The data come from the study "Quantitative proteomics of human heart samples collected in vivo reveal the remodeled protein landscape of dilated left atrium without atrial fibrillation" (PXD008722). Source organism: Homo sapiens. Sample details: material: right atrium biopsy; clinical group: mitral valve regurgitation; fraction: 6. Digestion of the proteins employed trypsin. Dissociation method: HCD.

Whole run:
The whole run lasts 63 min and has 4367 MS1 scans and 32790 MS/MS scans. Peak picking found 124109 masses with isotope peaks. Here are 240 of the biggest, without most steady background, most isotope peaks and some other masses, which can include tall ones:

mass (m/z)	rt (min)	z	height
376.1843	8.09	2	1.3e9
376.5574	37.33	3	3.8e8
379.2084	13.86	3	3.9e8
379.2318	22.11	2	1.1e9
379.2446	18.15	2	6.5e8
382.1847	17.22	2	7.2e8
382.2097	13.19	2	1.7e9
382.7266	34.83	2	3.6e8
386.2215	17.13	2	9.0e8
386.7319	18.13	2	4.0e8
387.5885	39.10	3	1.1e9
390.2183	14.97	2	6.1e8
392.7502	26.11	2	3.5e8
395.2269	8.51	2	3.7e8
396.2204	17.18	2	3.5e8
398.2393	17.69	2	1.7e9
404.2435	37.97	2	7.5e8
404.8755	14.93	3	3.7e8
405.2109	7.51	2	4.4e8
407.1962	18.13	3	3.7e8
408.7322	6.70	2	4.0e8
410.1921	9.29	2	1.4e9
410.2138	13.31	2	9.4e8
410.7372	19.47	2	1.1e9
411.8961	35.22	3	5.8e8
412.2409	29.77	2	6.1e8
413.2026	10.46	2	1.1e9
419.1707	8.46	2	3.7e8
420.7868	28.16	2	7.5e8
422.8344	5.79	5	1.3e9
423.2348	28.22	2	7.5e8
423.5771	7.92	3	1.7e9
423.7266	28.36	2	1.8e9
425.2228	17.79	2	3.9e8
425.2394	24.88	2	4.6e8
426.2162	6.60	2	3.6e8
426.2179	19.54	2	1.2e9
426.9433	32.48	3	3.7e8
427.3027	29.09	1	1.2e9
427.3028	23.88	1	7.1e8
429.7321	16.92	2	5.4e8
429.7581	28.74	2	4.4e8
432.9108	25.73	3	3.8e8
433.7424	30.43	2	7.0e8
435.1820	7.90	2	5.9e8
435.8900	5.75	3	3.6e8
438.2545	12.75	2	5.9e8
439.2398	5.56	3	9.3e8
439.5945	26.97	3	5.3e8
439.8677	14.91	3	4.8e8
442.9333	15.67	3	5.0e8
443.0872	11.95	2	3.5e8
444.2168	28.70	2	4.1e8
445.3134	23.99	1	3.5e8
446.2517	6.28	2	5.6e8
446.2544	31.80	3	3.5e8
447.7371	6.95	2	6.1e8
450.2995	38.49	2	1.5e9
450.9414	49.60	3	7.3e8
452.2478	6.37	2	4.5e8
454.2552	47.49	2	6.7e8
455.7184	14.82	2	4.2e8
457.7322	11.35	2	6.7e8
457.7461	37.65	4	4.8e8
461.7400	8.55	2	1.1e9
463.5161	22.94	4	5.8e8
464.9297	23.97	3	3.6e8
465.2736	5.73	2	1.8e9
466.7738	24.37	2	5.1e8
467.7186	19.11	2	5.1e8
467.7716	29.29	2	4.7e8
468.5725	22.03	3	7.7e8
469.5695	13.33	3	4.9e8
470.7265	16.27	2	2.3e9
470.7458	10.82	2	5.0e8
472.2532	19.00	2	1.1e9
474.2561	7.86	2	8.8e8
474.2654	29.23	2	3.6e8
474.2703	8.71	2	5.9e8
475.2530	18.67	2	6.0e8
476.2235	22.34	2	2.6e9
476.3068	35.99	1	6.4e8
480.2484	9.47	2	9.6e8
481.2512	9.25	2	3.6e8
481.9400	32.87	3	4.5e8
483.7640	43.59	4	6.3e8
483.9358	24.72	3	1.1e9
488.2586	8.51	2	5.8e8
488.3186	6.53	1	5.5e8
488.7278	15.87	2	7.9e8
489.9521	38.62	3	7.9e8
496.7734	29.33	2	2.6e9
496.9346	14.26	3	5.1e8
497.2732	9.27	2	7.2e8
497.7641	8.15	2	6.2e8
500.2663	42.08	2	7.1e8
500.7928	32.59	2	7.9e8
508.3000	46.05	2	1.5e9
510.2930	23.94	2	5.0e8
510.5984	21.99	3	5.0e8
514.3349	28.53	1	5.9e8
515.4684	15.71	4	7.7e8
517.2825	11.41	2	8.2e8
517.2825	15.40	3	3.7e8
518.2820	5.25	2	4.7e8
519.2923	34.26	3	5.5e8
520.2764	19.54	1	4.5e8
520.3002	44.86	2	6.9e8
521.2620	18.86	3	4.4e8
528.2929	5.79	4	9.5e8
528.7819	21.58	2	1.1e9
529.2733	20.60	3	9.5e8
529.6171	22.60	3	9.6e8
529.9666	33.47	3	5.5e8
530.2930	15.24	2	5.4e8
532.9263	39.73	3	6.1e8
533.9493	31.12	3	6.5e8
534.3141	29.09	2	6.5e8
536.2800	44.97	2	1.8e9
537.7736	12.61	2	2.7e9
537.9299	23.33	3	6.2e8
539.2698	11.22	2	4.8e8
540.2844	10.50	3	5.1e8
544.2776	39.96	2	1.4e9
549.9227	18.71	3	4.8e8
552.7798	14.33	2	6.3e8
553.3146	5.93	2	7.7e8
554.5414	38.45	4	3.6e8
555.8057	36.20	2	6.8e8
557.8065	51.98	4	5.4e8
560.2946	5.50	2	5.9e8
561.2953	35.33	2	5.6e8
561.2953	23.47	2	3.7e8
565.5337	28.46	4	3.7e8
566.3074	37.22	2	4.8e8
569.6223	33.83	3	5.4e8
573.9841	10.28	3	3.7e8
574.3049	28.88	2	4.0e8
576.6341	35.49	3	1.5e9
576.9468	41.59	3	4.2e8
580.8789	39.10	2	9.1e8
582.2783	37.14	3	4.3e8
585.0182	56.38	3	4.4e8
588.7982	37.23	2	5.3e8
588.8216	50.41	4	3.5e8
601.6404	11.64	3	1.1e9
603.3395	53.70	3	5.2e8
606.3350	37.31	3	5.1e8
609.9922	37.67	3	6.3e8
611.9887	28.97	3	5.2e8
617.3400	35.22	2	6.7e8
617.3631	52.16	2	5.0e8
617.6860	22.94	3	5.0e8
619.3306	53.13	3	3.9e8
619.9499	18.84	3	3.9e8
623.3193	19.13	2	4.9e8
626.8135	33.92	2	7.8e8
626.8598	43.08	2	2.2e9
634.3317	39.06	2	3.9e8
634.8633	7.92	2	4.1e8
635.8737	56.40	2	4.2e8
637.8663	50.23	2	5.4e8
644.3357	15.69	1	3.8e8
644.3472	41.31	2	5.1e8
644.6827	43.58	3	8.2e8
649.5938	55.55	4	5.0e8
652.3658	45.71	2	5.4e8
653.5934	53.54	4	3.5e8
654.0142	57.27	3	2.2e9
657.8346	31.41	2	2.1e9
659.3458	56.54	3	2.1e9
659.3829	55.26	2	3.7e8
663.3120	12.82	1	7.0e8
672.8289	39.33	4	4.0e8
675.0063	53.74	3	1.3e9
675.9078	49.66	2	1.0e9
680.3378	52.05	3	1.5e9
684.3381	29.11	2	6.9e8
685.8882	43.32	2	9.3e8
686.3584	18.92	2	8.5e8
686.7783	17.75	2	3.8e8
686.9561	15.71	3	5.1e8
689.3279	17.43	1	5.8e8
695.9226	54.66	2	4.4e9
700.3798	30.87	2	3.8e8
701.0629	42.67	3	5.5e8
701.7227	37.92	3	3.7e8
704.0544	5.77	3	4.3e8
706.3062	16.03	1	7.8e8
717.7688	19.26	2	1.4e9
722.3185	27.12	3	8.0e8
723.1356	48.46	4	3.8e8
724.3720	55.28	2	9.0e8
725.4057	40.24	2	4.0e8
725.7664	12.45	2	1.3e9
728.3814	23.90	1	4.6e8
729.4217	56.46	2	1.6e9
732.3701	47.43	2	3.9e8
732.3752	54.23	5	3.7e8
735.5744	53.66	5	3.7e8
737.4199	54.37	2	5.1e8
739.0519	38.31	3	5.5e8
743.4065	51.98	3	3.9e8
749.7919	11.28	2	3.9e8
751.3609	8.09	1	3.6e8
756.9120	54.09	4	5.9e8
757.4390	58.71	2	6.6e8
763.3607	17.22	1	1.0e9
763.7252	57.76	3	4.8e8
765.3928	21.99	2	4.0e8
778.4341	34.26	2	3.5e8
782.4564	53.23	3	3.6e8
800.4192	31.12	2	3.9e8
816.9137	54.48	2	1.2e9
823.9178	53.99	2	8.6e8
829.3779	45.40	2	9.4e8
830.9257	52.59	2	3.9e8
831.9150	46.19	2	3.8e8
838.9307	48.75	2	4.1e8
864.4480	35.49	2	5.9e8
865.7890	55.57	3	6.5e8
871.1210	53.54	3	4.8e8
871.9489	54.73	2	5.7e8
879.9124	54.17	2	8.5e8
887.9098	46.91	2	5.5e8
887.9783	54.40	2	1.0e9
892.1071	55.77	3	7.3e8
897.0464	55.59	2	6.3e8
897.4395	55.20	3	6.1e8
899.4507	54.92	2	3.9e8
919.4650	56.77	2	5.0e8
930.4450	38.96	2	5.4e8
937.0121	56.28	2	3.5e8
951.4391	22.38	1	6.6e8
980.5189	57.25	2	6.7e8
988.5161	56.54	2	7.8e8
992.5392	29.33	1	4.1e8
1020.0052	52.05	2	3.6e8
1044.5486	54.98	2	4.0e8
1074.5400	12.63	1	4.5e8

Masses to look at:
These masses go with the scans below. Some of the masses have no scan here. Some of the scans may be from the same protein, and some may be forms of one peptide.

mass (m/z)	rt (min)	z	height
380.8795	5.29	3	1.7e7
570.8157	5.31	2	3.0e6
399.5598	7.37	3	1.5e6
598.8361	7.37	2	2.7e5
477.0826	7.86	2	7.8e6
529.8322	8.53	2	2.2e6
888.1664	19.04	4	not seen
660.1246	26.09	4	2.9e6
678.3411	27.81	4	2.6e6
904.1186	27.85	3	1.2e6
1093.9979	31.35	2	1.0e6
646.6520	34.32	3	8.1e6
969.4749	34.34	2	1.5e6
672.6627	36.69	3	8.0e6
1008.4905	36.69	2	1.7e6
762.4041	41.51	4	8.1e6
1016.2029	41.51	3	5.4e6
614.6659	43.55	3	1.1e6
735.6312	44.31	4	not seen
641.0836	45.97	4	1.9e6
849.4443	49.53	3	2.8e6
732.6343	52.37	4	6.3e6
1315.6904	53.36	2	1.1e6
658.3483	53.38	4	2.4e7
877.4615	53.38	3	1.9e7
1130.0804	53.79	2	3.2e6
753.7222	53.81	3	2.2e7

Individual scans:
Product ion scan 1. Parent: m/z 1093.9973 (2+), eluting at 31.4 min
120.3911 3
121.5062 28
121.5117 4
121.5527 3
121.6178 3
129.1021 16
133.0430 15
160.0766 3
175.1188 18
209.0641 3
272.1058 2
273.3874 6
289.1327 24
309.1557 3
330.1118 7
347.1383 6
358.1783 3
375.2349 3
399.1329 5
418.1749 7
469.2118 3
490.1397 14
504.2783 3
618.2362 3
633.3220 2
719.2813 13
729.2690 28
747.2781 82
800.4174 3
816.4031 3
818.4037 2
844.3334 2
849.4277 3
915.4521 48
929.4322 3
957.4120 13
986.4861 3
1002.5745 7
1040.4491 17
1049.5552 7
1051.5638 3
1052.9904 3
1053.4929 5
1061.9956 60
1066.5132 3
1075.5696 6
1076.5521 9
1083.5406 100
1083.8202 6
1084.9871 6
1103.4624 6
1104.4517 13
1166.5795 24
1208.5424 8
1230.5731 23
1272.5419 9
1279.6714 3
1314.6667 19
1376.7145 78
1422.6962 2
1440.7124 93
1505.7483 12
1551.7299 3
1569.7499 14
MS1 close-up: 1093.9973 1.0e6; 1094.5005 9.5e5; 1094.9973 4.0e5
Labelled peaks: 133.0430 -> immonium C(cam), 175.1188 -> y1, 289.1327 -> internal-C[Carbamidomethyl]K, 330.1118 -> b3, 347.1383 -> internal-SVC[Carbamidomethyl], 358.1783 -> internal-PIM[Oxidation], 375.2349 -> y3, 418.1749 -> internal-C[Carbamidomethyl]KE, 490.1397 -> b4, 504.2783 -> y4, 618.2362 -> b5, 633.3220 -> y5, 719.2813 -> a6, 729.2690 -> b6-H2O, 747.2781 -> b6, 818.4037 -> y7, 844.3334 -> b7, 849.4277 -> y15++, 915.4521 -> y8, 929.4322 -> y16++, 957.4120 -> b8, 986.4861 -> y9, 1040.4491 -> b9-CH4SO, 1061.9956 -> precursor-CH4SO++, 1066.5132 -> y10-NH3, 1083.5406 -> y10, 1084.9871 -> precursor-H2O++, 1104.4517 -> b9, 1166.5795 -> y11-CH4SO, 1208.5424 -> b11-CH4SO, 1230.5731 -> y11, 1272.5419 -> b11, 1376.7145 -> y13-CH4SO, 1422.6962 -> y13-H2O, 1440.7124 -> y13, 1505.7483 -> y14-CH4SO, 1551.7299 -> y14-H2O, 1569.7499 -> y14
Potential peptides:
1. C[Pyro-carbamidomethyl]SVC[Carbamidomethyl]KEPIM[Oxidation]PAPGQEETVR 70%
From: Lipoma-preferred partner (LPP, Q93052), if the peptide is right

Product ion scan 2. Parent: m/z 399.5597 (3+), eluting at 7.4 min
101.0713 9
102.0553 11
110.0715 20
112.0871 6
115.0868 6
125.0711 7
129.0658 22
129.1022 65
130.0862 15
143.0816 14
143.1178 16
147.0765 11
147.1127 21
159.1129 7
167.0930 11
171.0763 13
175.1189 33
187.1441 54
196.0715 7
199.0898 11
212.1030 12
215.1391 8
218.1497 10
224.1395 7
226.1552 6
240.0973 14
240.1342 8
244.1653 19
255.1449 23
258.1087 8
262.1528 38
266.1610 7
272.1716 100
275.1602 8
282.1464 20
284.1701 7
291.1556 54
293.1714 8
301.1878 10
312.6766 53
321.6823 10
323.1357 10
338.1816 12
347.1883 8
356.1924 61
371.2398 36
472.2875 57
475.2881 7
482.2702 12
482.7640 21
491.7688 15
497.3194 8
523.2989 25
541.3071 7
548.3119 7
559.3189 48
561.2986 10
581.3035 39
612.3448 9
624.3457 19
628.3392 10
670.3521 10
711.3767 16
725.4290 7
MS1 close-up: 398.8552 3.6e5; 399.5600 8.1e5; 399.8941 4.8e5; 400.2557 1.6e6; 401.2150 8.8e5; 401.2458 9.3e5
Labelled peaks: 101.0713 -> immonium Q, 102.0553 -> immonium E, 110.0715 -> immonium H, 129.1022 -> y1-H2O, 130.0862 -> y1-NH3, 147.1127 -> y1, 187.1441 -> a2, 215.1391 -> b2, 218.1497 -> y2, 347.1883 -> y3, 475.2881 -> y4, 482.7640 -> y8-H2O++, 491.7688 -> y8++, 548.3119 -> y9++, 612.3448 -> y5, 725.4290 -> y6
Potential peptides:
1. TIEQIHKEAK 99%
From: Eukaryotic translation initiation factor 4 gamma 3 (EIF4G3, O43432)

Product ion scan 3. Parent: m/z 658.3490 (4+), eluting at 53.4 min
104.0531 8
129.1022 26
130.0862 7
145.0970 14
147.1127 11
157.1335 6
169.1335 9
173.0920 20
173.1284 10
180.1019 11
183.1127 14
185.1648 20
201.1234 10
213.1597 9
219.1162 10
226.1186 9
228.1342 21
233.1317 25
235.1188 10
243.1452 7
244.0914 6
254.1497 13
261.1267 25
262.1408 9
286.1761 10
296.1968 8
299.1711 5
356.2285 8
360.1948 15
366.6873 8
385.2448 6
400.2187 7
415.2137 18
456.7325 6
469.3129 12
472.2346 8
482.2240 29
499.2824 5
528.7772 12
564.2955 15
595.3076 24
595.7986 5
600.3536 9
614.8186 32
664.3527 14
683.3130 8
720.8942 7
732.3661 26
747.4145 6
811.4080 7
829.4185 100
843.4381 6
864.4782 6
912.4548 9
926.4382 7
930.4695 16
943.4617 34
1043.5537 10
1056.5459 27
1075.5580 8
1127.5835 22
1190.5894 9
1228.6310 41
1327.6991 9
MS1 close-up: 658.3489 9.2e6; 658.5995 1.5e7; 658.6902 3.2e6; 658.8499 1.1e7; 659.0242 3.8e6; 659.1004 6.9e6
Labelled peaks: 104.0531 -> immonium M, 129.1022 -> y1-H2O, 130.0862 -> y1-NH3, 145.0970 -> internal-TA-CO, 147.1127 -> y1, 173.0920 -> internal-TA, 173.1284 -> internal-SL-CO, 183.1127 -> internal-SL-H2O, 185.1648 -> internal-LV-CO, 201.1234 -> internal-SL, 213.1597 -> internal-LV, 228.1342 -> b2, 233.1317 -> internal-LM[Oxidation]-CO, 235.1188 -> internal-PH, 243.1452 -> internal-NK, 244.0914 -> internal-NE, 261.1267 -> internal-LM[Oxidation], 262.1408 -> y2, 286.1761 -> internal-TAL, 299.1711 -> internal-ALN, 356.2285 -> b3, 360.1948 -> internal-M[Oxidation]LV, 366.6873 -> y6++, 385.2448 -> internal-LVTA, 400.2187 -> internal-TALN, 415.2137 -> y7++, 456.7325 -> b8-H2O++, 469.3129 -> b4, 472.2346 -> y8++, 482.2240 -> y4, 528.7772 -> y9++, 564.2955 -> y10++, 595.3076 -> y5, 595.7986 -> b10++, 600.3536 -> b5, 614.8186 -> y11++, 664.3527 -> y12++, 683.3130 -> internal-PHIGYD, 720.8942 -> y13++, 732.3661 -> y6, 811.4080 -> y7-H2O, 829.4185 -> y7, 843.4381 -> b7, 912.4548 -> b8-H2O, 926.4382 -> y8-NH3, 930.4695 -> b8, 943.4617 -> y8, 1043.5537 -> b9, 1056.5459 -> y9, 1127.5835 -> y10, 1190.5894 -> b10, 1228.6310 -> y11, 1327.6991 -> y12
Potential peptides:
1. INKLMNESLM[Oxidation]LVTALNPHIGYDK 99%
From: Fumarate hydratase, mitochondrial (FH, P07954)

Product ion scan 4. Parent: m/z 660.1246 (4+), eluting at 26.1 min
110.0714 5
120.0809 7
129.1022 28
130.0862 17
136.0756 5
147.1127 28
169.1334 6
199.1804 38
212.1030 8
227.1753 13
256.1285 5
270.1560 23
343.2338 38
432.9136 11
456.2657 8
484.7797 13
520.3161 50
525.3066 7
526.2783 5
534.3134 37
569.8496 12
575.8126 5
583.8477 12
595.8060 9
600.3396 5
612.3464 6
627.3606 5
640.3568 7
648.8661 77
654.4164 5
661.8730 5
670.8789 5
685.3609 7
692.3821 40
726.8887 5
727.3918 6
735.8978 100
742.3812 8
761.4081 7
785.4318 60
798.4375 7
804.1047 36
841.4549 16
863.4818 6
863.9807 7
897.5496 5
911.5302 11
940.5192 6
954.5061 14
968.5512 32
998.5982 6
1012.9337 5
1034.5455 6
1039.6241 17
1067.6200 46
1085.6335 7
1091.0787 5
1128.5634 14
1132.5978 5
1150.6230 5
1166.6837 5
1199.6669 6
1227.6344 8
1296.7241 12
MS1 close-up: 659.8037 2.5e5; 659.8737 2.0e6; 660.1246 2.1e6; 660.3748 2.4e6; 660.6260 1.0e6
Labelled peaks: 129.1022 -> y1-H2O, 130.0862 -> y1-NH3, 147.1127 -> y1, 169.1334 -> b3-H2O++, 199.1804 -> a2, 212.1030 -> internal-PN, 227.1753 -> b2, 343.2338 -> y3, 432.9136 -> y12+++, 456.2657 -> b8++, 484.7797 -> b9++, 525.3066 -> b10-H2O++, 534.3134 -> b10++, 583.8477 -> b11++, 600.3396 -> y11++, 627.3606 -> b12++, 640.3568 -> y12-NH3++, 648.8661 -> y12++, 654.4164 -> y6, 661.8730 -> b13-H2O++, 670.8789 -> b13++, 692.3821 -> y13++, 726.8887 -> y14-H2O++, 727.3918 -> y14-NH3++, 735.8978 -> y14++, 761.4081 -> y22+++, 785.4318 -> y15++, 804.1047 -> y23+++, 863.4818 -> y17++, 863.9807 -> y17++ iso1, 897.5496 -> y8, 911.5302 -> b8, 968.5512 -> b9, 998.5982 -> y9, 1039.6241 -> a10, 1067.6200 -> b10, 1085.6335 -> y10, 1091.0787 -> b21++, 1132.5978 -> y22-H2O++, 1166.6837 -> b11, 1199.6669 -> y11, 1296.7241 -> y12
Potential peptides:
1. ILKRPTSN[Deamidated]GVVSSPNSTSRPTLPVK via the M+1 peak 90%
From: SUZ RNA-binding domain-containing (SZRD1, Q7Z422)

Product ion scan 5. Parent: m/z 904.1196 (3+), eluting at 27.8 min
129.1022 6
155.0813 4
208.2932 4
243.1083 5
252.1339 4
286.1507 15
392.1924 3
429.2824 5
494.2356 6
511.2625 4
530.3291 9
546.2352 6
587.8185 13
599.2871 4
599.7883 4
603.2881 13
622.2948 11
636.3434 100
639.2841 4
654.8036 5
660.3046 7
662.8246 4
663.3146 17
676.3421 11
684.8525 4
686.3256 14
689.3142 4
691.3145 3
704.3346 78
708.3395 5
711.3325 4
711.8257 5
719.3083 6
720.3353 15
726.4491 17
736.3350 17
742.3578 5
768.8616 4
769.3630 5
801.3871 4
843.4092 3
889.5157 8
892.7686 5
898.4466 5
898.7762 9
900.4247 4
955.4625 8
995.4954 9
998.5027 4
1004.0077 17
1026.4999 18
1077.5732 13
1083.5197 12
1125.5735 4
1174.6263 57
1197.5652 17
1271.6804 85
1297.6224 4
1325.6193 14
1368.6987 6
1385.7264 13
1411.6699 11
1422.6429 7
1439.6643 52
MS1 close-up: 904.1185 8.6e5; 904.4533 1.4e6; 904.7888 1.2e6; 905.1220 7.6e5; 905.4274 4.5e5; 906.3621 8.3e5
Labelled peaks: 129.1022 -> y1-H2O, 155.0813 -> internal-PG, 243.1083 -> internal-NQ, 252.1339 -> internal-PPG, 286.1507 -> b2, 392.1924 -> b7-H2O++, 429.2824 -> y4, 494.2356 -> internal-PPGAGN, 530.3291 -> y5, 546.2352 -> internal-PPGMY, 587.8185 -> y11++, 599.2871 -> b12++, 599.7883 -> b12++ iso1, 603.2881 -> b5, 636.3434 -> y12++, 654.8036 -> b13-NH3++, 663.3146 -> b13++, 676.3421 -> a6, 684.8525 -> y13-NH3++, 686.3256 -> b6-H2O, 704.3346 -> b6, 711.3325 -> b14-H2O++, 711.8257 -> b14-NH3++, 720.3353 -> b14++, 726.4491 -> y7, 768.8616 -> b15++, 769.3630 -> b15++ iso1, 801.3871 -> b7, 889.5157 -> y8, 898.4466 -> b8, 955.4625 -> b9, 995.4954 -> y20-NH3++, 998.5027 -> a10, 1004.0077 -> y20++, 1026.4999 -> b10, 1077.5732 -> y10, 1083.5197 -> b11, 1174.6263 -> y11, 1197.5652 -> b12, 1271.6804 -> y12, 1297.6224 -> a13, 1325.6193 -> b13, 1368.6987 -> y13-NH3, 1385.7264 -> y13, 1411.6699 -> a14, 1422.6429 -> b14-NH3, 1439.6643 -> b14
Potential peptides:
1. REPGYTPPGAGNQNPPGMYPVTGPKK 99%
From: Lipoma-preferred partner (LPP, Q93052)

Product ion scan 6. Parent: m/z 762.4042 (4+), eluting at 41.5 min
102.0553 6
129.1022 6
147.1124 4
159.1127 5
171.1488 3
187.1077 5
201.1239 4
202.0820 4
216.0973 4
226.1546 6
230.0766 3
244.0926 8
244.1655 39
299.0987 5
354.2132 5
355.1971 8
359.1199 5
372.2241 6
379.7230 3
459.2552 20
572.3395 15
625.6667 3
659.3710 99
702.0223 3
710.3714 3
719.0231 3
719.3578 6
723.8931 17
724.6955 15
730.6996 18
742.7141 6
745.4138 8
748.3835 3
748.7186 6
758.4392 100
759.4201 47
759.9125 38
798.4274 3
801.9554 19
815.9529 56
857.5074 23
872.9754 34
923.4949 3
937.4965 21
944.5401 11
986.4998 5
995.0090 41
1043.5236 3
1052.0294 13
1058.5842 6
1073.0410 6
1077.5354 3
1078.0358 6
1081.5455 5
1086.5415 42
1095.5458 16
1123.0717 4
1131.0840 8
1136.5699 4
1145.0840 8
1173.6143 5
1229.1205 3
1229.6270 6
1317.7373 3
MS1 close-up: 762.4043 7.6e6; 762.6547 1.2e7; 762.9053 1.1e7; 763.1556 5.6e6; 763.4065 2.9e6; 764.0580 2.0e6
Labelled peaks: 102.0553 -> immonium E, 129.1022 -> y1-H2O, 147.1124 -> y1, 159.1127 -> internal-SV-CO, 187.1077 -> internal-SV, 201.1239 -> internal-SL, 202.0820 -> internal-NS, 216.0973 -> internal-SQ, 226.1546 -> y2-H2O, 230.0766 -> internal-DN, 244.0926 -> internal-NE, 244.1655 -> y2, 354.2132 -> y3-H2O, 355.1971 -> y3-NH3, 359.1199 -> internal-NED, 372.2241 -> y3, 379.7230 -> y7++, 459.2552 -> y4, 572.3395 -> y5, 659.3710 -> y6, 723.8931 -> b12++, 730.6996 -> b19+++, 758.4392 -> y7, 815.9529 -> b14++, 857.5074 -> y8, 872.9754 -> b15++, 937.4965 -> b16++, 944.5401 -> y9, 986.4998 -> b17-NH3++, 995.0090 -> b17++, 1043.5236 -> b18-NH3++, 1052.0294 -> b18++, 1058.5842 -> y10, 1086.5415 -> b19-H2O++, 1095.5458 -> b19++, 1136.5699 -> b20-NH3++, 1145.0840 -> b20++, 1173.6143 -> y11, 1229.1205 -> b22-H2O++, 1229.6270 -> b22-NH3++, 1317.7373 -> b11
Potential peptides:
1. [Gln->pyro-Glu]-QKNRPNRLIVDEAINEDNSVVSLSQPK 99%
From: Transitional endoplasmic reticulum ATPase (VCP, P55072)

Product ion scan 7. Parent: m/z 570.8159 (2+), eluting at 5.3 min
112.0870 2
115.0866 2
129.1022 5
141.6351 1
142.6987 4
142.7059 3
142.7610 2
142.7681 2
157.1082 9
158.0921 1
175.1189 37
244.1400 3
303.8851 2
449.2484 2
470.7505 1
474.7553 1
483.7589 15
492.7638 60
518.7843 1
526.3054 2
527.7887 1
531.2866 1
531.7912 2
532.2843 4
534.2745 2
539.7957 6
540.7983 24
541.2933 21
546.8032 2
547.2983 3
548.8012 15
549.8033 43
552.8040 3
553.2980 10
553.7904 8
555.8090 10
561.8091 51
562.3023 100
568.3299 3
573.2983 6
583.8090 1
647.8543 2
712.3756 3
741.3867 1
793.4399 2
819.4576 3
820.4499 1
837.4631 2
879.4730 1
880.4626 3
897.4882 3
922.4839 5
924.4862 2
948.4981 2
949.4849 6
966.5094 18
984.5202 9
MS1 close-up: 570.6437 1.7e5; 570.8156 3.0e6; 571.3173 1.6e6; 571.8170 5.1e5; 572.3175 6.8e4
Labelled peaks: 112.0870 -> immonium R-NH3, 157.1082 -> y1-H2O, 158.0921 -> y1-NH3, 175.1189 -> y1, 244.1400 -> b2, 449.2484 -> y8++, 474.7553 -> b9-H2O++, 483.7589 -> b9++, 492.7638 -> y9++, 561.8091 -> precursor-H2O++, 562.3023 -> precursor-NH3++, 568.3299 -> b5, 573.2983 -> y5, 712.3756 -> y6-NH3, 819.4576 -> b8-H2O, 837.4631 -> b8, 879.4730 -> y8-H2O, 880.4626 -> y8-NH3, 897.4882 -> y8, 948.4981 -> b9-H2O, 949.4849 -> b9-NH3, 966.5094 -> b9, 984.5202 -> y9
Potential peptides:
1. RSPARPATER 99%
From: Junctophilin-2 (JPH2, Q9BR39)

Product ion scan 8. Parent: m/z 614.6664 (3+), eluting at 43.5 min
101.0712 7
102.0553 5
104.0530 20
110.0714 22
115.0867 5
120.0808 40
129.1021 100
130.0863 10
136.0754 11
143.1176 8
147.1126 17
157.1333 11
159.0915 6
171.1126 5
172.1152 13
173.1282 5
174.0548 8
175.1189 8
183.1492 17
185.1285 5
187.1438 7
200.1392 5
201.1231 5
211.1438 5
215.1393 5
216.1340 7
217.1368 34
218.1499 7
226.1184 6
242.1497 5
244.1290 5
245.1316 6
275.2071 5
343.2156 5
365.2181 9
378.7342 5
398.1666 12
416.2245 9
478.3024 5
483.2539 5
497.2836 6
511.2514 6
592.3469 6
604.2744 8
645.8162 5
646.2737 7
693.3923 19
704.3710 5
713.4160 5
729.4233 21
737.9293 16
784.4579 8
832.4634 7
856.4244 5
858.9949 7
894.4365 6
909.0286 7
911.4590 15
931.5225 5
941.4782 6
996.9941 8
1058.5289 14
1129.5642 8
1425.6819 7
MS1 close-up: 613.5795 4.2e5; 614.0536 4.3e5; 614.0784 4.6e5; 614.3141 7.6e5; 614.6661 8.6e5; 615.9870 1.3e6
Labelled peaks: 102.0553 -> immonium E, 120.0808 -> immonium F, 129.1021 -> y1-H2O, 130.0863 -> y1-NH3, 147.1126 -> y1, 159.0915 -> immonium W, 200.1392 -> y2-H2O, 201.1231 -> y2-NH3, 218.1499 -> y2, 365.2181 -> y3, 478.3024 -> y4, 592.3469 -> y5, 693.3923 -> y6, 713.4160 -> b6, 784.4579 -> b7, 894.4365 -> y7-NH3, 911.4590 -> y7, 931.5225 -> b8, 1058.5289 -> y8, 1129.5642 -> y9
Potential peptides:
1. LKDKEVAFW[Dioxidation]TNLFAK 90%
From: Liver carboxylesterase 1 (CES1, P23141)

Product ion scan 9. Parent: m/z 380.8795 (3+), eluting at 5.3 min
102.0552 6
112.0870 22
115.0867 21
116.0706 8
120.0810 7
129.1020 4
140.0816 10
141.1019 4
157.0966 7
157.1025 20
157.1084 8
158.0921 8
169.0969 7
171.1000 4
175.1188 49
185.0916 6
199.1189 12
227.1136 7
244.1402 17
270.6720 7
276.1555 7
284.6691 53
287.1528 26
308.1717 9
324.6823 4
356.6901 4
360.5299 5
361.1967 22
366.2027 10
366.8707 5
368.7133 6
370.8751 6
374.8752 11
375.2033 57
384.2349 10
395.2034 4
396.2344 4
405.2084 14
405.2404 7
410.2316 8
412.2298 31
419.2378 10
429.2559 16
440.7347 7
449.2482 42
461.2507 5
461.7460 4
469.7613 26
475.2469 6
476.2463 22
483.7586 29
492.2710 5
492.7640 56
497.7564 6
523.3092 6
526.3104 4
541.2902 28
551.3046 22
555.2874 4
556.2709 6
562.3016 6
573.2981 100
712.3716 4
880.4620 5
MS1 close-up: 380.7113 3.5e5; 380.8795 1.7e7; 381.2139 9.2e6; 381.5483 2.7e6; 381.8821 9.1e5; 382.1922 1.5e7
Same neutral mass as scan 7, at another charge and at about the same time. The peaks in common include that scan's b2, b9++, y1, y5, y8++ and y9++.
Labelled peaks: 102.0552 -> immonium E, 112.0870 -> immonium R-NH3, 141.1019 -> internal-PA-CO, 157.0966 -> internal-SP-CO, 157.1084 -> y1-H2O, 158.0921 -> y1-NH3, 169.0969 -> internal-PA, 171.1000 -> b3++, 175.1188 -> y1, 185.0916 -> internal-SP, 227.1136 -> b2-NH3, 244.1402 -> b2, 276.1555 -> b5-NH3++, 284.6691 -> b5++, 287.1528 -> y5++, 324.6823 -> b6-NH3++, 356.6901 -> y6-NH3++, 368.7133 -> b7++, 374.8752 -> precursor-H2O+++, 375.2033 -> precursor-NH3+++, 384.2349 -> a4, 395.2034 -> b4-NH3, 396.2344 -> internal-ARPA, 405.2084 -> y3, 410.2316 -> b8-H2O++, 412.2298 -> b4, 419.2378 -> b8++, 440.7347 -> y8-NH3++, 449.2482 -> y8++, 475.2469 -> b9-NH3++, 476.2463 -> y4, 483.7586 -> b9++, 492.7640 -> y9++, 551.3046 -> b5-NH3, 555.2874 -> y5-H2O, 556.2709 -> y5-NH3, 573.2981 -> y5, 712.3716 -> y6-NH3, 880.4620 -> y8-NH3
Potential peptides:
1. RSPARPATER 99%
From: Junctophilin-2 (JPH2, Q9BR39)

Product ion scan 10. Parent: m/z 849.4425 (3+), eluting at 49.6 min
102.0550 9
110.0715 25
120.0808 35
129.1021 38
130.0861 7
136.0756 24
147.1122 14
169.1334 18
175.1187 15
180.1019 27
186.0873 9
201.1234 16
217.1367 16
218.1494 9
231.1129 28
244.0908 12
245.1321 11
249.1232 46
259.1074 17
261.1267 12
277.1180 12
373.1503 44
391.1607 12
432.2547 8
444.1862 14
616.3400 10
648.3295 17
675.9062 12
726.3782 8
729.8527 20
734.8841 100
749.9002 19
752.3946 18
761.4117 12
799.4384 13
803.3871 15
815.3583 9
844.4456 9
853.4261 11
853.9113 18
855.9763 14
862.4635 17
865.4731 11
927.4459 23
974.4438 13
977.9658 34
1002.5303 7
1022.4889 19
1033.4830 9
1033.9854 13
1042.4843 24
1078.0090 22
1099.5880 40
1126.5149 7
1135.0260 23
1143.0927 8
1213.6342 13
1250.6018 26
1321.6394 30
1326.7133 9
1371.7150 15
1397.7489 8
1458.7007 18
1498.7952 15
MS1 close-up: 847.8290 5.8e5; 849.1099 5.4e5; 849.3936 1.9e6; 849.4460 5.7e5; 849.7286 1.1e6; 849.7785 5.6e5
Labelled peaks: 102.0550 -> immonium E, 110.0715 -> immonium H, 129.1021 -> y1-H2O, 130.0861 -> y1-NH3, 136.0756 -> immonium Y, 147.1122 -> y1, 201.1234 -> y2-NH3, 218.1494 -> y2, 261.1267 -> b2, 749.9002 -> y14++, 752.3946 -> y7, 799.4384 -> y15++, 855.9763 -> y16++, 865.4731 -> y8, 1002.5303 -> y9, 1099.5880 -> y10, 1143.0927 -> y21++, 1213.6342 -> y11, 1326.7133 -> y12, 1397.7489 -> y13, 1498.7952 -> y14
Potential peptides:
1. LM[Oxidation]NESLMLVTALNPHIGYDKAAK via the M+1 peak 80%
2. LMNESLM[Oxidation]LVTALNPHIGYDKAAK via the M+1 peak 15%
These differ only in where the modification sits.
From: Fumarate hydratase, mitochondrial (FH, P07954)

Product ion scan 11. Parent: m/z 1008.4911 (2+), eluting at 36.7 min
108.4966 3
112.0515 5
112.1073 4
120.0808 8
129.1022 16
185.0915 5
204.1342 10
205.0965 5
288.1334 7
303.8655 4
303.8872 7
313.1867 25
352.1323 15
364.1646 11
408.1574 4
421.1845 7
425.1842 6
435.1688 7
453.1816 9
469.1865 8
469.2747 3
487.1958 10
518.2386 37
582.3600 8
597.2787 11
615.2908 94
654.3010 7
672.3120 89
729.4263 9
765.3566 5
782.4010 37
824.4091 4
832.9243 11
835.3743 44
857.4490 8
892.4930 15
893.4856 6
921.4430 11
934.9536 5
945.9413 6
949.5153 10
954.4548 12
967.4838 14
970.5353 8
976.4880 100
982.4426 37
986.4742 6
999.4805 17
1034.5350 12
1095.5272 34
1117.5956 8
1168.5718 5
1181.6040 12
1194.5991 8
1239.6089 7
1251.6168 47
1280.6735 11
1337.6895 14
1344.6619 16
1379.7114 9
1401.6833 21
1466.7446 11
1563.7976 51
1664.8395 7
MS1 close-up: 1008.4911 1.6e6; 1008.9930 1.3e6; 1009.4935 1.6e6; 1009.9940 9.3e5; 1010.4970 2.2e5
Labelled peaks: 120.0808 -> immonium F, 129.1022 -> y1-H2O, 185.0915 -> internal-PS, 204.1342 -> y2, 205.0965 -> b2, 288.1334 -> b3-CH4SO, 313.1867 -> internal-PSK, 352.1323 -> b3, 364.1646 -> y3, 421.1845 -> y4, 425.1842 -> a4, 435.1688 -> b4-H2O, 453.1816 -> b4, 469.1865 -> internal-PPGC[Carbamidomethyl]G, 469.2747 -> internal-PSKGV, 518.2386 -> y5, 582.3600 -> internal-PSKGVL, 615.2908 -> y6, 672.3120 -> y7, 765.3566 -> b7, 782.4010 -> y15++, 824.4091 -> y16-NH3++, 832.9243 -> y16++, 835.3743 -> y8, 857.4490 -> b9-CH4SO, 921.4430 -> b9, 934.9536 -> y18++, 970.5353 -> b10-CH4SO, 976.4880 -> precursor-CH4SO++, 982.4426 -> y9, 999.4805 -> precursor-H2O++, 1034.5350 -> b10, 1095.5272 -> y10, 1117.5956 -> b11-CH4SO, 1181.6040 -> b11, 1194.5991 -> y11, 1251.6168 -> y12, 1280.6735 -> b12-CH4SO, 1337.6895 -> b13-CH4SO, 1344.6619 -> b12, 1379.7114 -> y13, 1401.6833 -> b13, 1466.7446 -> y14, 1563.7976 -> y15, 1664.8395 -> y16
Potential peptides:
1. FGM[Oxidation]TPSKGVLFYGPPGC[Carbamidomethyl]GK 99%
From: Transitional endoplasmic reticulum ATPase (VCP, P55072)

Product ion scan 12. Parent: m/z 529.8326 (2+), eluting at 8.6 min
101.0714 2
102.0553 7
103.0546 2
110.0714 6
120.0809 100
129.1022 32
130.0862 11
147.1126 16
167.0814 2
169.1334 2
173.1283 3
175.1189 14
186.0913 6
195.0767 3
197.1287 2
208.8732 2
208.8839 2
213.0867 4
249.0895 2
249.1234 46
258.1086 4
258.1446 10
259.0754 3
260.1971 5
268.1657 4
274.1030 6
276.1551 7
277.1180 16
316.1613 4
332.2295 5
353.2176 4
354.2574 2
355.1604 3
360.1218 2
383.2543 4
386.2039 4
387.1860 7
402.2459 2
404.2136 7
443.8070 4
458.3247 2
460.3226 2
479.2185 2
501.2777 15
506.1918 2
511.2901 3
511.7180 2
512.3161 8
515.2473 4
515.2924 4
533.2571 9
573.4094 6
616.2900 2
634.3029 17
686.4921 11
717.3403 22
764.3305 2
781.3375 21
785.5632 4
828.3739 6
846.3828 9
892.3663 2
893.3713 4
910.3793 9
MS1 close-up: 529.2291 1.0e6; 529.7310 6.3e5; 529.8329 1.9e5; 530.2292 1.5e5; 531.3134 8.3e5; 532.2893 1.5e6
Labelled peaks: 129.1022 -> y1-H2O, 130.0862 -> y1-NH3, 147.1126 -> y1, 274.1030 -> b3, 332.2295 -> y3, 355.1604 -> b4-H2O, 443.8070 -> y8++, 460.3226 -> y4, 573.4094 -> y5, 686.4921 -> y6, 785.5632 -> y7
Potential peptides:
1. GDTVLLKGKK 90%
From: Transitional endoplasmic reticulum ATPase (VCP, P55072)
Probably mixed in: FEM[Oxidation]TEQEK, 2+, precursor 529.23. Ions: 276.1551 -> y2, 277.1180 -> b2, 404.2136 -> y3, 533.2571 -> y4, 634.3029 -> y5, 781.3375 -> y6, 910.3793 -> y7

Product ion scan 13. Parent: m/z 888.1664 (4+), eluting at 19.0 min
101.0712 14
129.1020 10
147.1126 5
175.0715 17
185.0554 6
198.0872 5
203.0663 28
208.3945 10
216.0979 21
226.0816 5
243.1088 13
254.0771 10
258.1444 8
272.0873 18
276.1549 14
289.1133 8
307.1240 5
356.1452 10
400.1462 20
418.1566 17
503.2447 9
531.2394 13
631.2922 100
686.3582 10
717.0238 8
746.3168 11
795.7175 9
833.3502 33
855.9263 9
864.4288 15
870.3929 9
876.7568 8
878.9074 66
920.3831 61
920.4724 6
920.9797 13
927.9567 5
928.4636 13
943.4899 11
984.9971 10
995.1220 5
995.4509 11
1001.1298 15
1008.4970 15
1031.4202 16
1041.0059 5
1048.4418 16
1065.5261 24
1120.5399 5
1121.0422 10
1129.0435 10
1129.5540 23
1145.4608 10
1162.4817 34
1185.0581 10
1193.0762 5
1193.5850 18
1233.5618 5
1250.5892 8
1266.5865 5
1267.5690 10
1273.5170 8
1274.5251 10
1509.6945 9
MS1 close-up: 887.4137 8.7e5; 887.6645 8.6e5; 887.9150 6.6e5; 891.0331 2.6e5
Labelled peaks: 101.0712 -> immonium Q, 129.1020 -> y1-H2O, 147.1126 -> y1, 175.0715 -> a2, 185.0554 -> b2-H2O, 198.0872 -> internal-SQ-H2O, 203.0663 -> b2, 216.0979 -> internal-SQ, 243.1088 -> internal-NQ, 258.1444 -> y2-H2O, 272.0873 -> b3-H2O, 276.1549 -> y2, 356.1452 -> internal-PEE, 400.1462 -> b4-H2O, 418.1566 -> b4, 503.2447 -> a5, 531.2394 -> b5, 631.2922 -> y5, 746.3168 -> y6, 795.7175 -> b22+++, 833.3502 -> y7, 920.3831 -> y8, 1031.4202 -> y9-NH3, 1048.4418 -> y9, 1120.5399 -> b21-NH3++, 1121.0422 -> b21-NH3++ iso1, 1129.0435 -> b21++, 1129.5540 -> b21++ iso1, 1145.4608 -> y10-NH3, 1162.4817 -> y10, 1193.0762 -> b22++, 1193.5850 -> b22++ iso1, 1233.5618 -> b12, 1273.5170 -> y11-NH3, 1274.5251 -> y11-NH3 iso1
Potential peptides:
1. DSSQLGTDATKEKPKEVAENQQNQSSDPEEEK via the M+3 peak 90%
From: Band 4.1-like protein 2 (EPB41L2, O43491)

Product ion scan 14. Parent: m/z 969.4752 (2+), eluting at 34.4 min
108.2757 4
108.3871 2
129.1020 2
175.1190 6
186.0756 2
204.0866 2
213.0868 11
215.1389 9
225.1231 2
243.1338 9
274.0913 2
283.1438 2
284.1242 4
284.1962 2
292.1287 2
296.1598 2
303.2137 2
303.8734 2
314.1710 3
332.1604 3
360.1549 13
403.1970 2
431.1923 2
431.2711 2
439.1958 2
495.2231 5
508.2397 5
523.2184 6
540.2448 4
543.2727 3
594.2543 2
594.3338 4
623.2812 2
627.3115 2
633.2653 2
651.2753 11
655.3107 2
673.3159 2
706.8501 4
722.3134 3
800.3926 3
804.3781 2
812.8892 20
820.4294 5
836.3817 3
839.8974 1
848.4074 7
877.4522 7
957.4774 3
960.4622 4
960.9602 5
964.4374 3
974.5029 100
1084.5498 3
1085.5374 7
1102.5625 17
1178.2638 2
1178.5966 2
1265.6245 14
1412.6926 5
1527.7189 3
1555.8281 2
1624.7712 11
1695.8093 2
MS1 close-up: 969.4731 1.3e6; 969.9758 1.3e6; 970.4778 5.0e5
Labelled peaks: 175.1190 -> y1, 213.0868 -> internal-PD, 215.1389 -> a2, 225.1231 -> b2-H2O, 243.1338 -> b2, 284.1242 -> internal-APD, 292.1287 -> internal-YQ, 296.1598 -> b3-H2O, 303.2137 -> y2, 314.1710 -> b3, 360.1549 -> internal-PDF, 431.1923 -> internal-APDF, 431.2711 -> y3, 439.1958 -> internal-FYQ, 508.2397 -> b5-H2O, 523.2184 -> internal-PDFY, 543.2727 -> y9-NH3++, 594.3338 -> y4, 651.2753 -> internal-PDFYQ, 655.3107 -> b6-H2O, 673.3159 -> b6, 706.8501 -> y11++, 804.3781 -> y13-NH3++, 812.8892 -> y13++, 820.4294 -> y6, 836.3817 -> b7, 839.8974 -> y14-NH3++, 848.4074 -> y14++, 877.4522 -> y7, 957.4774 -> y8-NH3, 960.4622 -> precursor-H2O++, 960.9602 -> precursor-NH3++, 964.4374 -> b8, 974.5029 -> y8, 1084.5498 -> y9-H2O, 1085.5374 -> y9-NH3, 1102.5625 -> y9, 1265.6245 -> y10, 1412.6926 -> y11, 1527.7189 -> y12, 1624.7712 -> y13, 1695.8093 -> y14
Potential peptides:
1. ELAPDFYQPGPEYQKR 99%
From: Junctophilin-2 (JPH2, Q9BR39)

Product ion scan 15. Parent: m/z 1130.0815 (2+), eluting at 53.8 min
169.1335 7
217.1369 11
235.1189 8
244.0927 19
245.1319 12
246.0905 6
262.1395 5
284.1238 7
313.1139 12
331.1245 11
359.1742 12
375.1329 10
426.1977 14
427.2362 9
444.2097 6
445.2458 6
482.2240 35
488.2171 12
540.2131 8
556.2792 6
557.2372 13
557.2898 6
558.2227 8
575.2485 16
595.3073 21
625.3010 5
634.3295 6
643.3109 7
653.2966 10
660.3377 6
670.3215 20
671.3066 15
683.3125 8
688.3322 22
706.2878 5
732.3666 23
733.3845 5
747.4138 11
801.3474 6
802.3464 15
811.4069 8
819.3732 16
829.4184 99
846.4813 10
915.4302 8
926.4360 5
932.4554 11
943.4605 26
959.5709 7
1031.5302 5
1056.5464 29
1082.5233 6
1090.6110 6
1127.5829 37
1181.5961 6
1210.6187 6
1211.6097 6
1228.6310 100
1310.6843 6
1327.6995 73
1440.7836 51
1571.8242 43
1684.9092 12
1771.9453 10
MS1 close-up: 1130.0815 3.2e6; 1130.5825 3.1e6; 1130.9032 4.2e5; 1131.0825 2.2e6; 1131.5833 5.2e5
Compared with scan 3, this peptide measures about 371.22 Da lighter. Recurring here: that scan's y5, y6, y7, y8, y9, y10, y11 and y12. Shifted by that mass: scan 3's b10 to 819.3732 (b7 here).
Labelled peaks: 217.1369 -> a2, 235.1189 -> internal-PH, 244.0927 -> internal-NE, 245.1319 -> b2, 246.0905 -> internal-MN, 262.1395 -> y2, 313.1139 -> internal-NES-H2O, 331.1245 -> internal-NES, 359.1742 -> b3, 375.1329 -> internal-MNE, 444.2097 -> internal-NESL, 445.2458 -> internal-SLML, 482.2240 -> y4, 488.2171 -> b4, 557.2372 -> b5-H2O, 558.2227 -> b5-NH3, 575.2485 -> b5, 595.3073 -> y5, 660.3377 -> a6, 670.3215 -> b6-H2O, 671.3066 -> b6-NH3, 683.3125 -> internal-PHIGYD, 688.3322 -> b6, 732.3666 -> y6, 802.3464 -> b7-NH3, 811.4069 -> y7-H2O, 819.3732 -> b7, 829.4184 -> y7, 915.4302 -> b8-NH3, 926.4360 -> y8-NH3, 932.4554 -> b8, 943.4605 -> y8, 1031.5302 -> b9, 1056.5464 -> y9, 1127.5829 -> y10, 1210.6187 -> y11-H2O, 1211.6097 -> y11-NH3, 1228.6310 -> y11, 1310.6843 -> y12-NH3, 1327.6995 -> y12, 1440.7836 -> y13, 1571.8242 -> y14, 1684.9092 -> y15, 1771.9453 -> y16
Potential peptides:
1. LMNESLMLVTALNPHIGYDK 99%
From: Fumarate hydratase, mitochondrial (FH, P07954)

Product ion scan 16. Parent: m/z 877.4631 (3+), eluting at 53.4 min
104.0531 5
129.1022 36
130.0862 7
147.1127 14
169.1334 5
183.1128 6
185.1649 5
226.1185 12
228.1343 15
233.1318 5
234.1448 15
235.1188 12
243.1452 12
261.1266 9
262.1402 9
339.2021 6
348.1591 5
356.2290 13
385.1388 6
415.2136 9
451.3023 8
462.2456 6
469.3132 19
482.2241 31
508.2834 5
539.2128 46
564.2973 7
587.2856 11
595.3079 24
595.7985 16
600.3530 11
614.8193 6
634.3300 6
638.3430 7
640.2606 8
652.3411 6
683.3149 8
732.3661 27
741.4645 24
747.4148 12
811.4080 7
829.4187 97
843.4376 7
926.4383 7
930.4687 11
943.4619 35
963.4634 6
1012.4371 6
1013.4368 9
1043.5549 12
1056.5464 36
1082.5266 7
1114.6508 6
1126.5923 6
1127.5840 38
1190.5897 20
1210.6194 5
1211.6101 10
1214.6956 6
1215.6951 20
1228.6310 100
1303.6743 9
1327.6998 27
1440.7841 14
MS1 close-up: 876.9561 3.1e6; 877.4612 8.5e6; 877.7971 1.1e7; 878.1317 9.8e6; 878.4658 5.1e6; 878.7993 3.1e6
The same neutral mass as scan 3, at another charge and at about the same time. Shared peaks include that scan's y7++, y8, y9, y10, y10++, y11, y11++ and y12.
Labelled peaks: 104.0531 -> immonium M, 129.1022 -> y1-H2O, 130.0862 -> y1-NH3, 147.1127 -> y1, 228.1343 -> b2, 233.1318 -> internal-LM[Oxidation]-CO, 235.1188 -> internal-PH, 243.1452 -> internal-NK, 261.1266 -> internal-LM[Oxidation], 262.1402 -> y2, 339.2021 -> b3-NH3, 348.1591 -> internal-SLM[Oxidation], 356.2290 -> b3, 415.2136 -> y7++, 451.3023 -> b4-H2O, 462.2456 -> internal-LNPH, 469.3132 -> b4, 482.2241 -> y4, 564.2973 -> y10++, 587.2856 -> b10-NH3++, 595.3079 -> y5, 595.7985 -> b10++, 600.3530 -> b5, 614.8193 -> y11++, 652.3411 -> b11++, 683.3149 -> internal-PHIGYD, 732.3661 -> y6, 811.4080 -> y7-H2O, 829.4187 -> y7, 843.4376 -> b7, 926.4383 -> y8-NH3, 930.4687 -> b8, 943.4619 -> y8, 1043.5549 -> b9, 1056.5464 -> y9, 1126.5923 -> b10-CH4SO, 1127.5840 -> y10, 1190.5897 -> b10, 1210.6194 -> y11-H2O, 1211.6101 -> y11-NH3, 1228.6310 -> y11, 1303.6743 -> b11, 1327.6998 -> y12, 1440.7841 -> y13
Potential peptides:
1. INKLMNESLM[Oxidation]LVTALNPHIGYDK 99%
From: Fumarate hydratase, mitochondrial (FH, P07954)

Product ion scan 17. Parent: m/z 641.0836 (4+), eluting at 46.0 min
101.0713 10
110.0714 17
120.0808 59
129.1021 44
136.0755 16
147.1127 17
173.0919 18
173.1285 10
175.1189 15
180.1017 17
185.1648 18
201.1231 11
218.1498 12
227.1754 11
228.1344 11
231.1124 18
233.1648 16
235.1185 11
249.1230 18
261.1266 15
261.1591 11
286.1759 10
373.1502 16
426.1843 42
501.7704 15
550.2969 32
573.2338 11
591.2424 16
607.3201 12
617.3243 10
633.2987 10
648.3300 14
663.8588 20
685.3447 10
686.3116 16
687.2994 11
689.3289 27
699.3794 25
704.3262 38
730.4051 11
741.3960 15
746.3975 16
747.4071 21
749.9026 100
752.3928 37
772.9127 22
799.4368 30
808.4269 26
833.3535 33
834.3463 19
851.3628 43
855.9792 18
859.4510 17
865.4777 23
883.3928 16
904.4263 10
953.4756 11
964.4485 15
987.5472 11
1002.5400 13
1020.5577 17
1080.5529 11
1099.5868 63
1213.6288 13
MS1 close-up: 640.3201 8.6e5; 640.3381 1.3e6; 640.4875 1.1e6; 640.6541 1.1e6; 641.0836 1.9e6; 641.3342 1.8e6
Labelled peaks: 110.0714 -> immonium H, 129.1021 -> y1-H2O, 136.0755 -> immonium Y, 147.1127 -> y1, 173.0919 -> internal-TA, 201.1231 -> y2-NH3, 218.1498 -> y2, 228.1344 -> internal-LN, 235.1185 -> internal-PH, 261.1266 -> b2, 286.1759 -> internal-TAL, 501.7704 -> y9++, 550.2969 -> y10++, 573.2338 -> b5-H2O, 591.2424 -> b5, 607.3201 -> y11++, 663.8588 -> y12++, 686.3116 -> b6-H2O, 687.2994 -> b6-NH3, 699.3794 -> y13++, 704.3262 -> b6, 741.3960 -> y14-NH3++, 749.9026 -> y14++, 752.3928 -> y7, 799.4368 -> y15++, 833.3535 -> b7-H2O, 851.3628 -> b7, 855.9792 -> y16++, 865.4777 -> y8, 964.4485 -> b8, 1002.5400 -> y9, 1020.5577 -> y19-H2O++, 1099.5868 -> y10, 1213.6288 -> y11
Potential peptides:
1. LM[Oxidation]NESLM[Oxidation]LVTALNPHIGYDKAAK 99%
From: Fumarate hydratase, mitochondrial (FH, P07954)

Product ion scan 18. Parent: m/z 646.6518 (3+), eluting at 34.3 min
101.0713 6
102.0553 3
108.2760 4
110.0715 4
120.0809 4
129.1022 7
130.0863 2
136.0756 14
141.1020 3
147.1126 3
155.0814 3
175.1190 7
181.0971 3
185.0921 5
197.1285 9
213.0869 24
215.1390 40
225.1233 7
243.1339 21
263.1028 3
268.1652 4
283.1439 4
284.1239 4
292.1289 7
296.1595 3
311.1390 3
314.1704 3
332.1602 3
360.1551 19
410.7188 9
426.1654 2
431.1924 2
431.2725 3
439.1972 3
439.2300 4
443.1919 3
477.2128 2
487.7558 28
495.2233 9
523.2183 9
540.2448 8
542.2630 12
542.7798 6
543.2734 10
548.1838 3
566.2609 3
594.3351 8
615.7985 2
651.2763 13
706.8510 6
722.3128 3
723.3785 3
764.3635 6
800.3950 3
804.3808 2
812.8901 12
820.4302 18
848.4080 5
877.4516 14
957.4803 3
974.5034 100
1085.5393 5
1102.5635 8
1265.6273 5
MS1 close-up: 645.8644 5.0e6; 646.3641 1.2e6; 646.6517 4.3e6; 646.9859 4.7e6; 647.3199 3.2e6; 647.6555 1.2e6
The same neutral mass as scan 14, at another charge and at about the same time. The peaks in common include that scan's y6, y7, y8, y9, y10, y11++, y13++ and y14++.
Labelled peaks: 101.0713 -> immonium Q, 102.0553 -> a1, 120.0809 -> immonium F, 136.0756 -> immonium Y, 155.0814 -> internal-PG, 175.1190 -> y1, 185.0921 -> internal-PD-CO, 213.0869 -> internal-PD, 215.1390 -> a2, 225.1233 -> b2-H2O, 243.1339 -> b2, 263.1028 -> internal-DF, 283.1439 -> internal-FY-CO, 284.1239 -> internal-APD, 292.1289 -> internal-YQ, 296.1595 -> b3-H2O, 311.1390 -> internal-FY, 314.1704 -> b3, 360.1551 -> internal-PDF, 410.7188 -> y6++, 426.1654 -> internal-DFY, 431.1924 -> internal-APDF, 431.2725 -> y3, 439.1972 -> internal-FYQ, 439.2300 -> y7++, 487.7558 -> y8++, 523.2183 -> internal-PDFY, 542.2630 -> y13+++, 542.7798 -> y9-H2O++, 543.2734 -> y9-NH3++, 594.3351 -> y4, 651.2763 -> internal-PDFYQ, 706.8510 -> y11++, 723.3785 -> y5, 764.3635 -> y12++, 804.3808 -> y13-NH3++, 812.8901 -> y13++, 820.4302 -> y6, 848.4080 -> y14++, 877.4516 -> y7, 957.4803 -> y8-NH3, 974.5034 -> y8, 1085.5393 -> y9-NH3, 1102.5635 -> y9, 1265.6273 -> y10
Potential peptides:
1. ELAPDFYQPGPEYQKR 99%
From: Junctophilin-2 (JPH2, Q9BR39)

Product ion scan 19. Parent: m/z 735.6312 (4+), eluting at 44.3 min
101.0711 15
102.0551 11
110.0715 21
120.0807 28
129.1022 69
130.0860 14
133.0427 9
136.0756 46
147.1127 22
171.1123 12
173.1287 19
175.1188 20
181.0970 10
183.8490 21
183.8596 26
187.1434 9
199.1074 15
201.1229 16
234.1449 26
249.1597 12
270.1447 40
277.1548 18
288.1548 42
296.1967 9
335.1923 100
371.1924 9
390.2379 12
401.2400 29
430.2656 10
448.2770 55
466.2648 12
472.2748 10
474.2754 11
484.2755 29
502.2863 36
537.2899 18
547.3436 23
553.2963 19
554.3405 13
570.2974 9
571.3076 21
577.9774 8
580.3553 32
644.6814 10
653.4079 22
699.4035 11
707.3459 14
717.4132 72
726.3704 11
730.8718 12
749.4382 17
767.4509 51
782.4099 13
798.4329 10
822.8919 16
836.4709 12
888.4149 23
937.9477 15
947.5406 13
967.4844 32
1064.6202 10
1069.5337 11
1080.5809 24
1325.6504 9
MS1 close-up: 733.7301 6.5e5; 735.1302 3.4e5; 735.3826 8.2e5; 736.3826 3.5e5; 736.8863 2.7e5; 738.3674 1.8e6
Labelled peaks: 101.0711 -> immonium Q, 110.0715 -> immonium H, 129.1022 -> y1-H2O, 130.0860 -> y1-NH3, 147.1127 -> y1, 201.1229 -> y2-NH3, 474.2754 -> b9-H2O++, 554.3405 -> b5, 580.3553 -> y5, 653.4079 -> b6, 730.8718 -> precursor-H2O++++, 749.4382 -> b7-H2O, 767.4509 -> b7, 782.4099 -> y7, 822.8919 -> y15++, 888.4149 -> y16++, 937.9477 -> y17++, 947.5406 -> b9-H2O, 1064.6202 -> b10, 1069.5337 -> y9, 1325.6504 -> y12
Potential peptides:
1. IRVNAVNPTVVMTSMGQATWSDPHKAK via the M+1 peak 90%
From: L-xylulose reductase (DCXR, Q7Z4W1)

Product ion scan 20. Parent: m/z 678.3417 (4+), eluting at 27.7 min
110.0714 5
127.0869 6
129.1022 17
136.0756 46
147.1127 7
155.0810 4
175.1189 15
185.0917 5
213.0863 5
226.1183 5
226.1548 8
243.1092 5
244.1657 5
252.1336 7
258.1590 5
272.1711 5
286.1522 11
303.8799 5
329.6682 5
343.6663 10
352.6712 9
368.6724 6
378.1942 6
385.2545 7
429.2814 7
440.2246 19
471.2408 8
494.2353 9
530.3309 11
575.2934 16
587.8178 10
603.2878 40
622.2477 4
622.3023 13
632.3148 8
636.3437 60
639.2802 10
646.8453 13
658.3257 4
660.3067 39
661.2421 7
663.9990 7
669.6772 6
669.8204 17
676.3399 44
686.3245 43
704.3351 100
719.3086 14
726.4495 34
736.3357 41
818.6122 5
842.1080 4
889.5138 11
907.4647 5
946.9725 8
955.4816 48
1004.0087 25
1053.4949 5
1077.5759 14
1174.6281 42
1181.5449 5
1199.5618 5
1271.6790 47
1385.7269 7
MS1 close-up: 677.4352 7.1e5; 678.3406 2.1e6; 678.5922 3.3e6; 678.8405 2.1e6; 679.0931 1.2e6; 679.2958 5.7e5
Same neutral mass as scan 5, in a different charge state and at about the same time. Recurring here: that scan's y8, y10, y11, y11++, y12, y12++, y13 and y20++.
Labelled peaks: 127.0869 -> internal-PG-CO, 129.1022 -> y1-H2O, 136.0756 -> immonium Y, 147.1127 -> y1, 155.0810 -> internal-PG, 226.1183 -> internal-PGA, 226.1548 -> internal-PK, 243.1092 -> internal-NQ, 252.1336 -> internal-PPG, 258.1590 -> a2, 286.1522 -> b2, 343.6663 -> b6-H2O++, 352.6712 -> b6++, 429.2814 -> y4, 440.2246 -> b4, 494.2353 -> internal-PPGAGN, 530.3309 -> y5, 575.2934 -> a5, 587.8178 -> y11++, 603.2878 -> b5, 636.3437 -> y12++, 669.6772 -> y20+++, 676.3399 -> a6, 686.3245 -> b6-H2O, 704.3351 -> b6, 726.4495 -> y7, 889.5138 -> y8, 946.9725 -> y19-NH3++, 1004.0087 -> y20++, 1077.5759 -> y10, 1174.6281 -> y11, 1271.6790 -> y12, 1385.7269 -> y13
Potential peptides:
1. REPGYTPPGAGNQNPPGMYPVTGPKK 98%
From: Lipoma-preferred partner (LPP, Q93052)

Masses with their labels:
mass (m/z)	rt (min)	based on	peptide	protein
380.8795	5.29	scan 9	RSPARPATER	JPH2
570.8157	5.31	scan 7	RSPARPATER	JPH2
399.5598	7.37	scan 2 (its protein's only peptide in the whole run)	TIEQIHKEAK	EIF4G3 (rests on one peptide)
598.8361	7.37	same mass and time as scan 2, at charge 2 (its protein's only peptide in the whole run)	TIEQIHKEAK	EIF4G3 (rests on one peptide)
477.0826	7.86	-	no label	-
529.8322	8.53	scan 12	GDTVLLKGKK	VCP
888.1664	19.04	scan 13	DSSQLGTDATKEKPKEVAENQQNQSSDPEEEK via the M+3 peak	EPB41L2
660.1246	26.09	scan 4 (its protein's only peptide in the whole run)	ILKRPTSN[Deamidated]GVVSSPNSTSRPTLPVK via the M+1 peak	SZRD1 (rests on one peptide)
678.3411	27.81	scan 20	REPGYTPPGAGNQNPPGMYPVTGPKK	LPP
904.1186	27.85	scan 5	REPGYTPPGAGNQNPPGMYPVTGPKK	LPP
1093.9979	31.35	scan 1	C[Pyro-carbamidomethyl]SVC[Carbamidomethyl]KEPIM[Oxidation]PAPGQEETVR (uncertain)	LPP, if the peptide is right
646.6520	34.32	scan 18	ELAPDFYQPGPEYQKR	JPH2
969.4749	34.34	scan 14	ELAPDFYQPGPEYQKR	JPH2
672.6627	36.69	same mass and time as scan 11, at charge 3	FGM[Oxidation]TPSKGVLFYGPPGC[Carbamidomethyl]GK	VCP
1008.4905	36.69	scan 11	FGM[Oxidation]TPSKGVLFYGPPGC[Carbamidomethyl]GK	VCP
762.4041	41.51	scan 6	[Gln->pyro-Glu]-QKNRPNRLIVDEAINEDNSVVSLSQPK	VCP
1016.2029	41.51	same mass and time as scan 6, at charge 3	[Gln->pyro-Glu]-QKNRPNRLIVDEAINEDNSVVSLSQPK	VCP
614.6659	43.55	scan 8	LKDKEVAFW[Dioxidation]TNLFAK	CES1
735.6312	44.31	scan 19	IRVNAVNPTVVMTSMGQATWSDPHKAK via the M+1 peak	DCXR
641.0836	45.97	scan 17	LM[Oxidation]NESLM[Oxidation]LVTALNPHIGYDKAAK	FH
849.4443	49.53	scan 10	LM[Oxidation]NESLMLVTALNPHIGYDKAAK via the M+1 peak (site uncertain)	FH
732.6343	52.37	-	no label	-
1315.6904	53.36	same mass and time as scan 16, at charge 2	INKLMNESLM[Oxidation]LVTALNPHIGYDK	FH
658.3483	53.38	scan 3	INKLMNESLM[Oxidation]LVTALNPHIGYDK	FH
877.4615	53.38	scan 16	INKLMNESLM[Oxidation]LVTALNPHIGYDK	FH
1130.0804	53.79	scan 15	LMNESLMLVTALNPHIGYDK	FH
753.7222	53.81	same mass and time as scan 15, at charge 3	LMNESLMLVTALNPHIGYDK	FH

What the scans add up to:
- Scans 3, 10, 15, 16 and 17: 3 peptides of Fumarate hydratase, mitochondrial (FH, P07954). These scans cover residues 445-470 of its 510 residues.
- Scans 6, 11 and 12: 3 peptides of Transitional endoplasmic reticulum ATPase (VCP, P55072). These scans cover residues 19-45, 54-63 and 506-524 of its 806 residues.
- Scans 7, 9, 14 and 18: 2 peptides of Junctophilin-2 (JPH2, Q9BR39). These scans cover residues 421-436 and 533-542 of its 696 residues.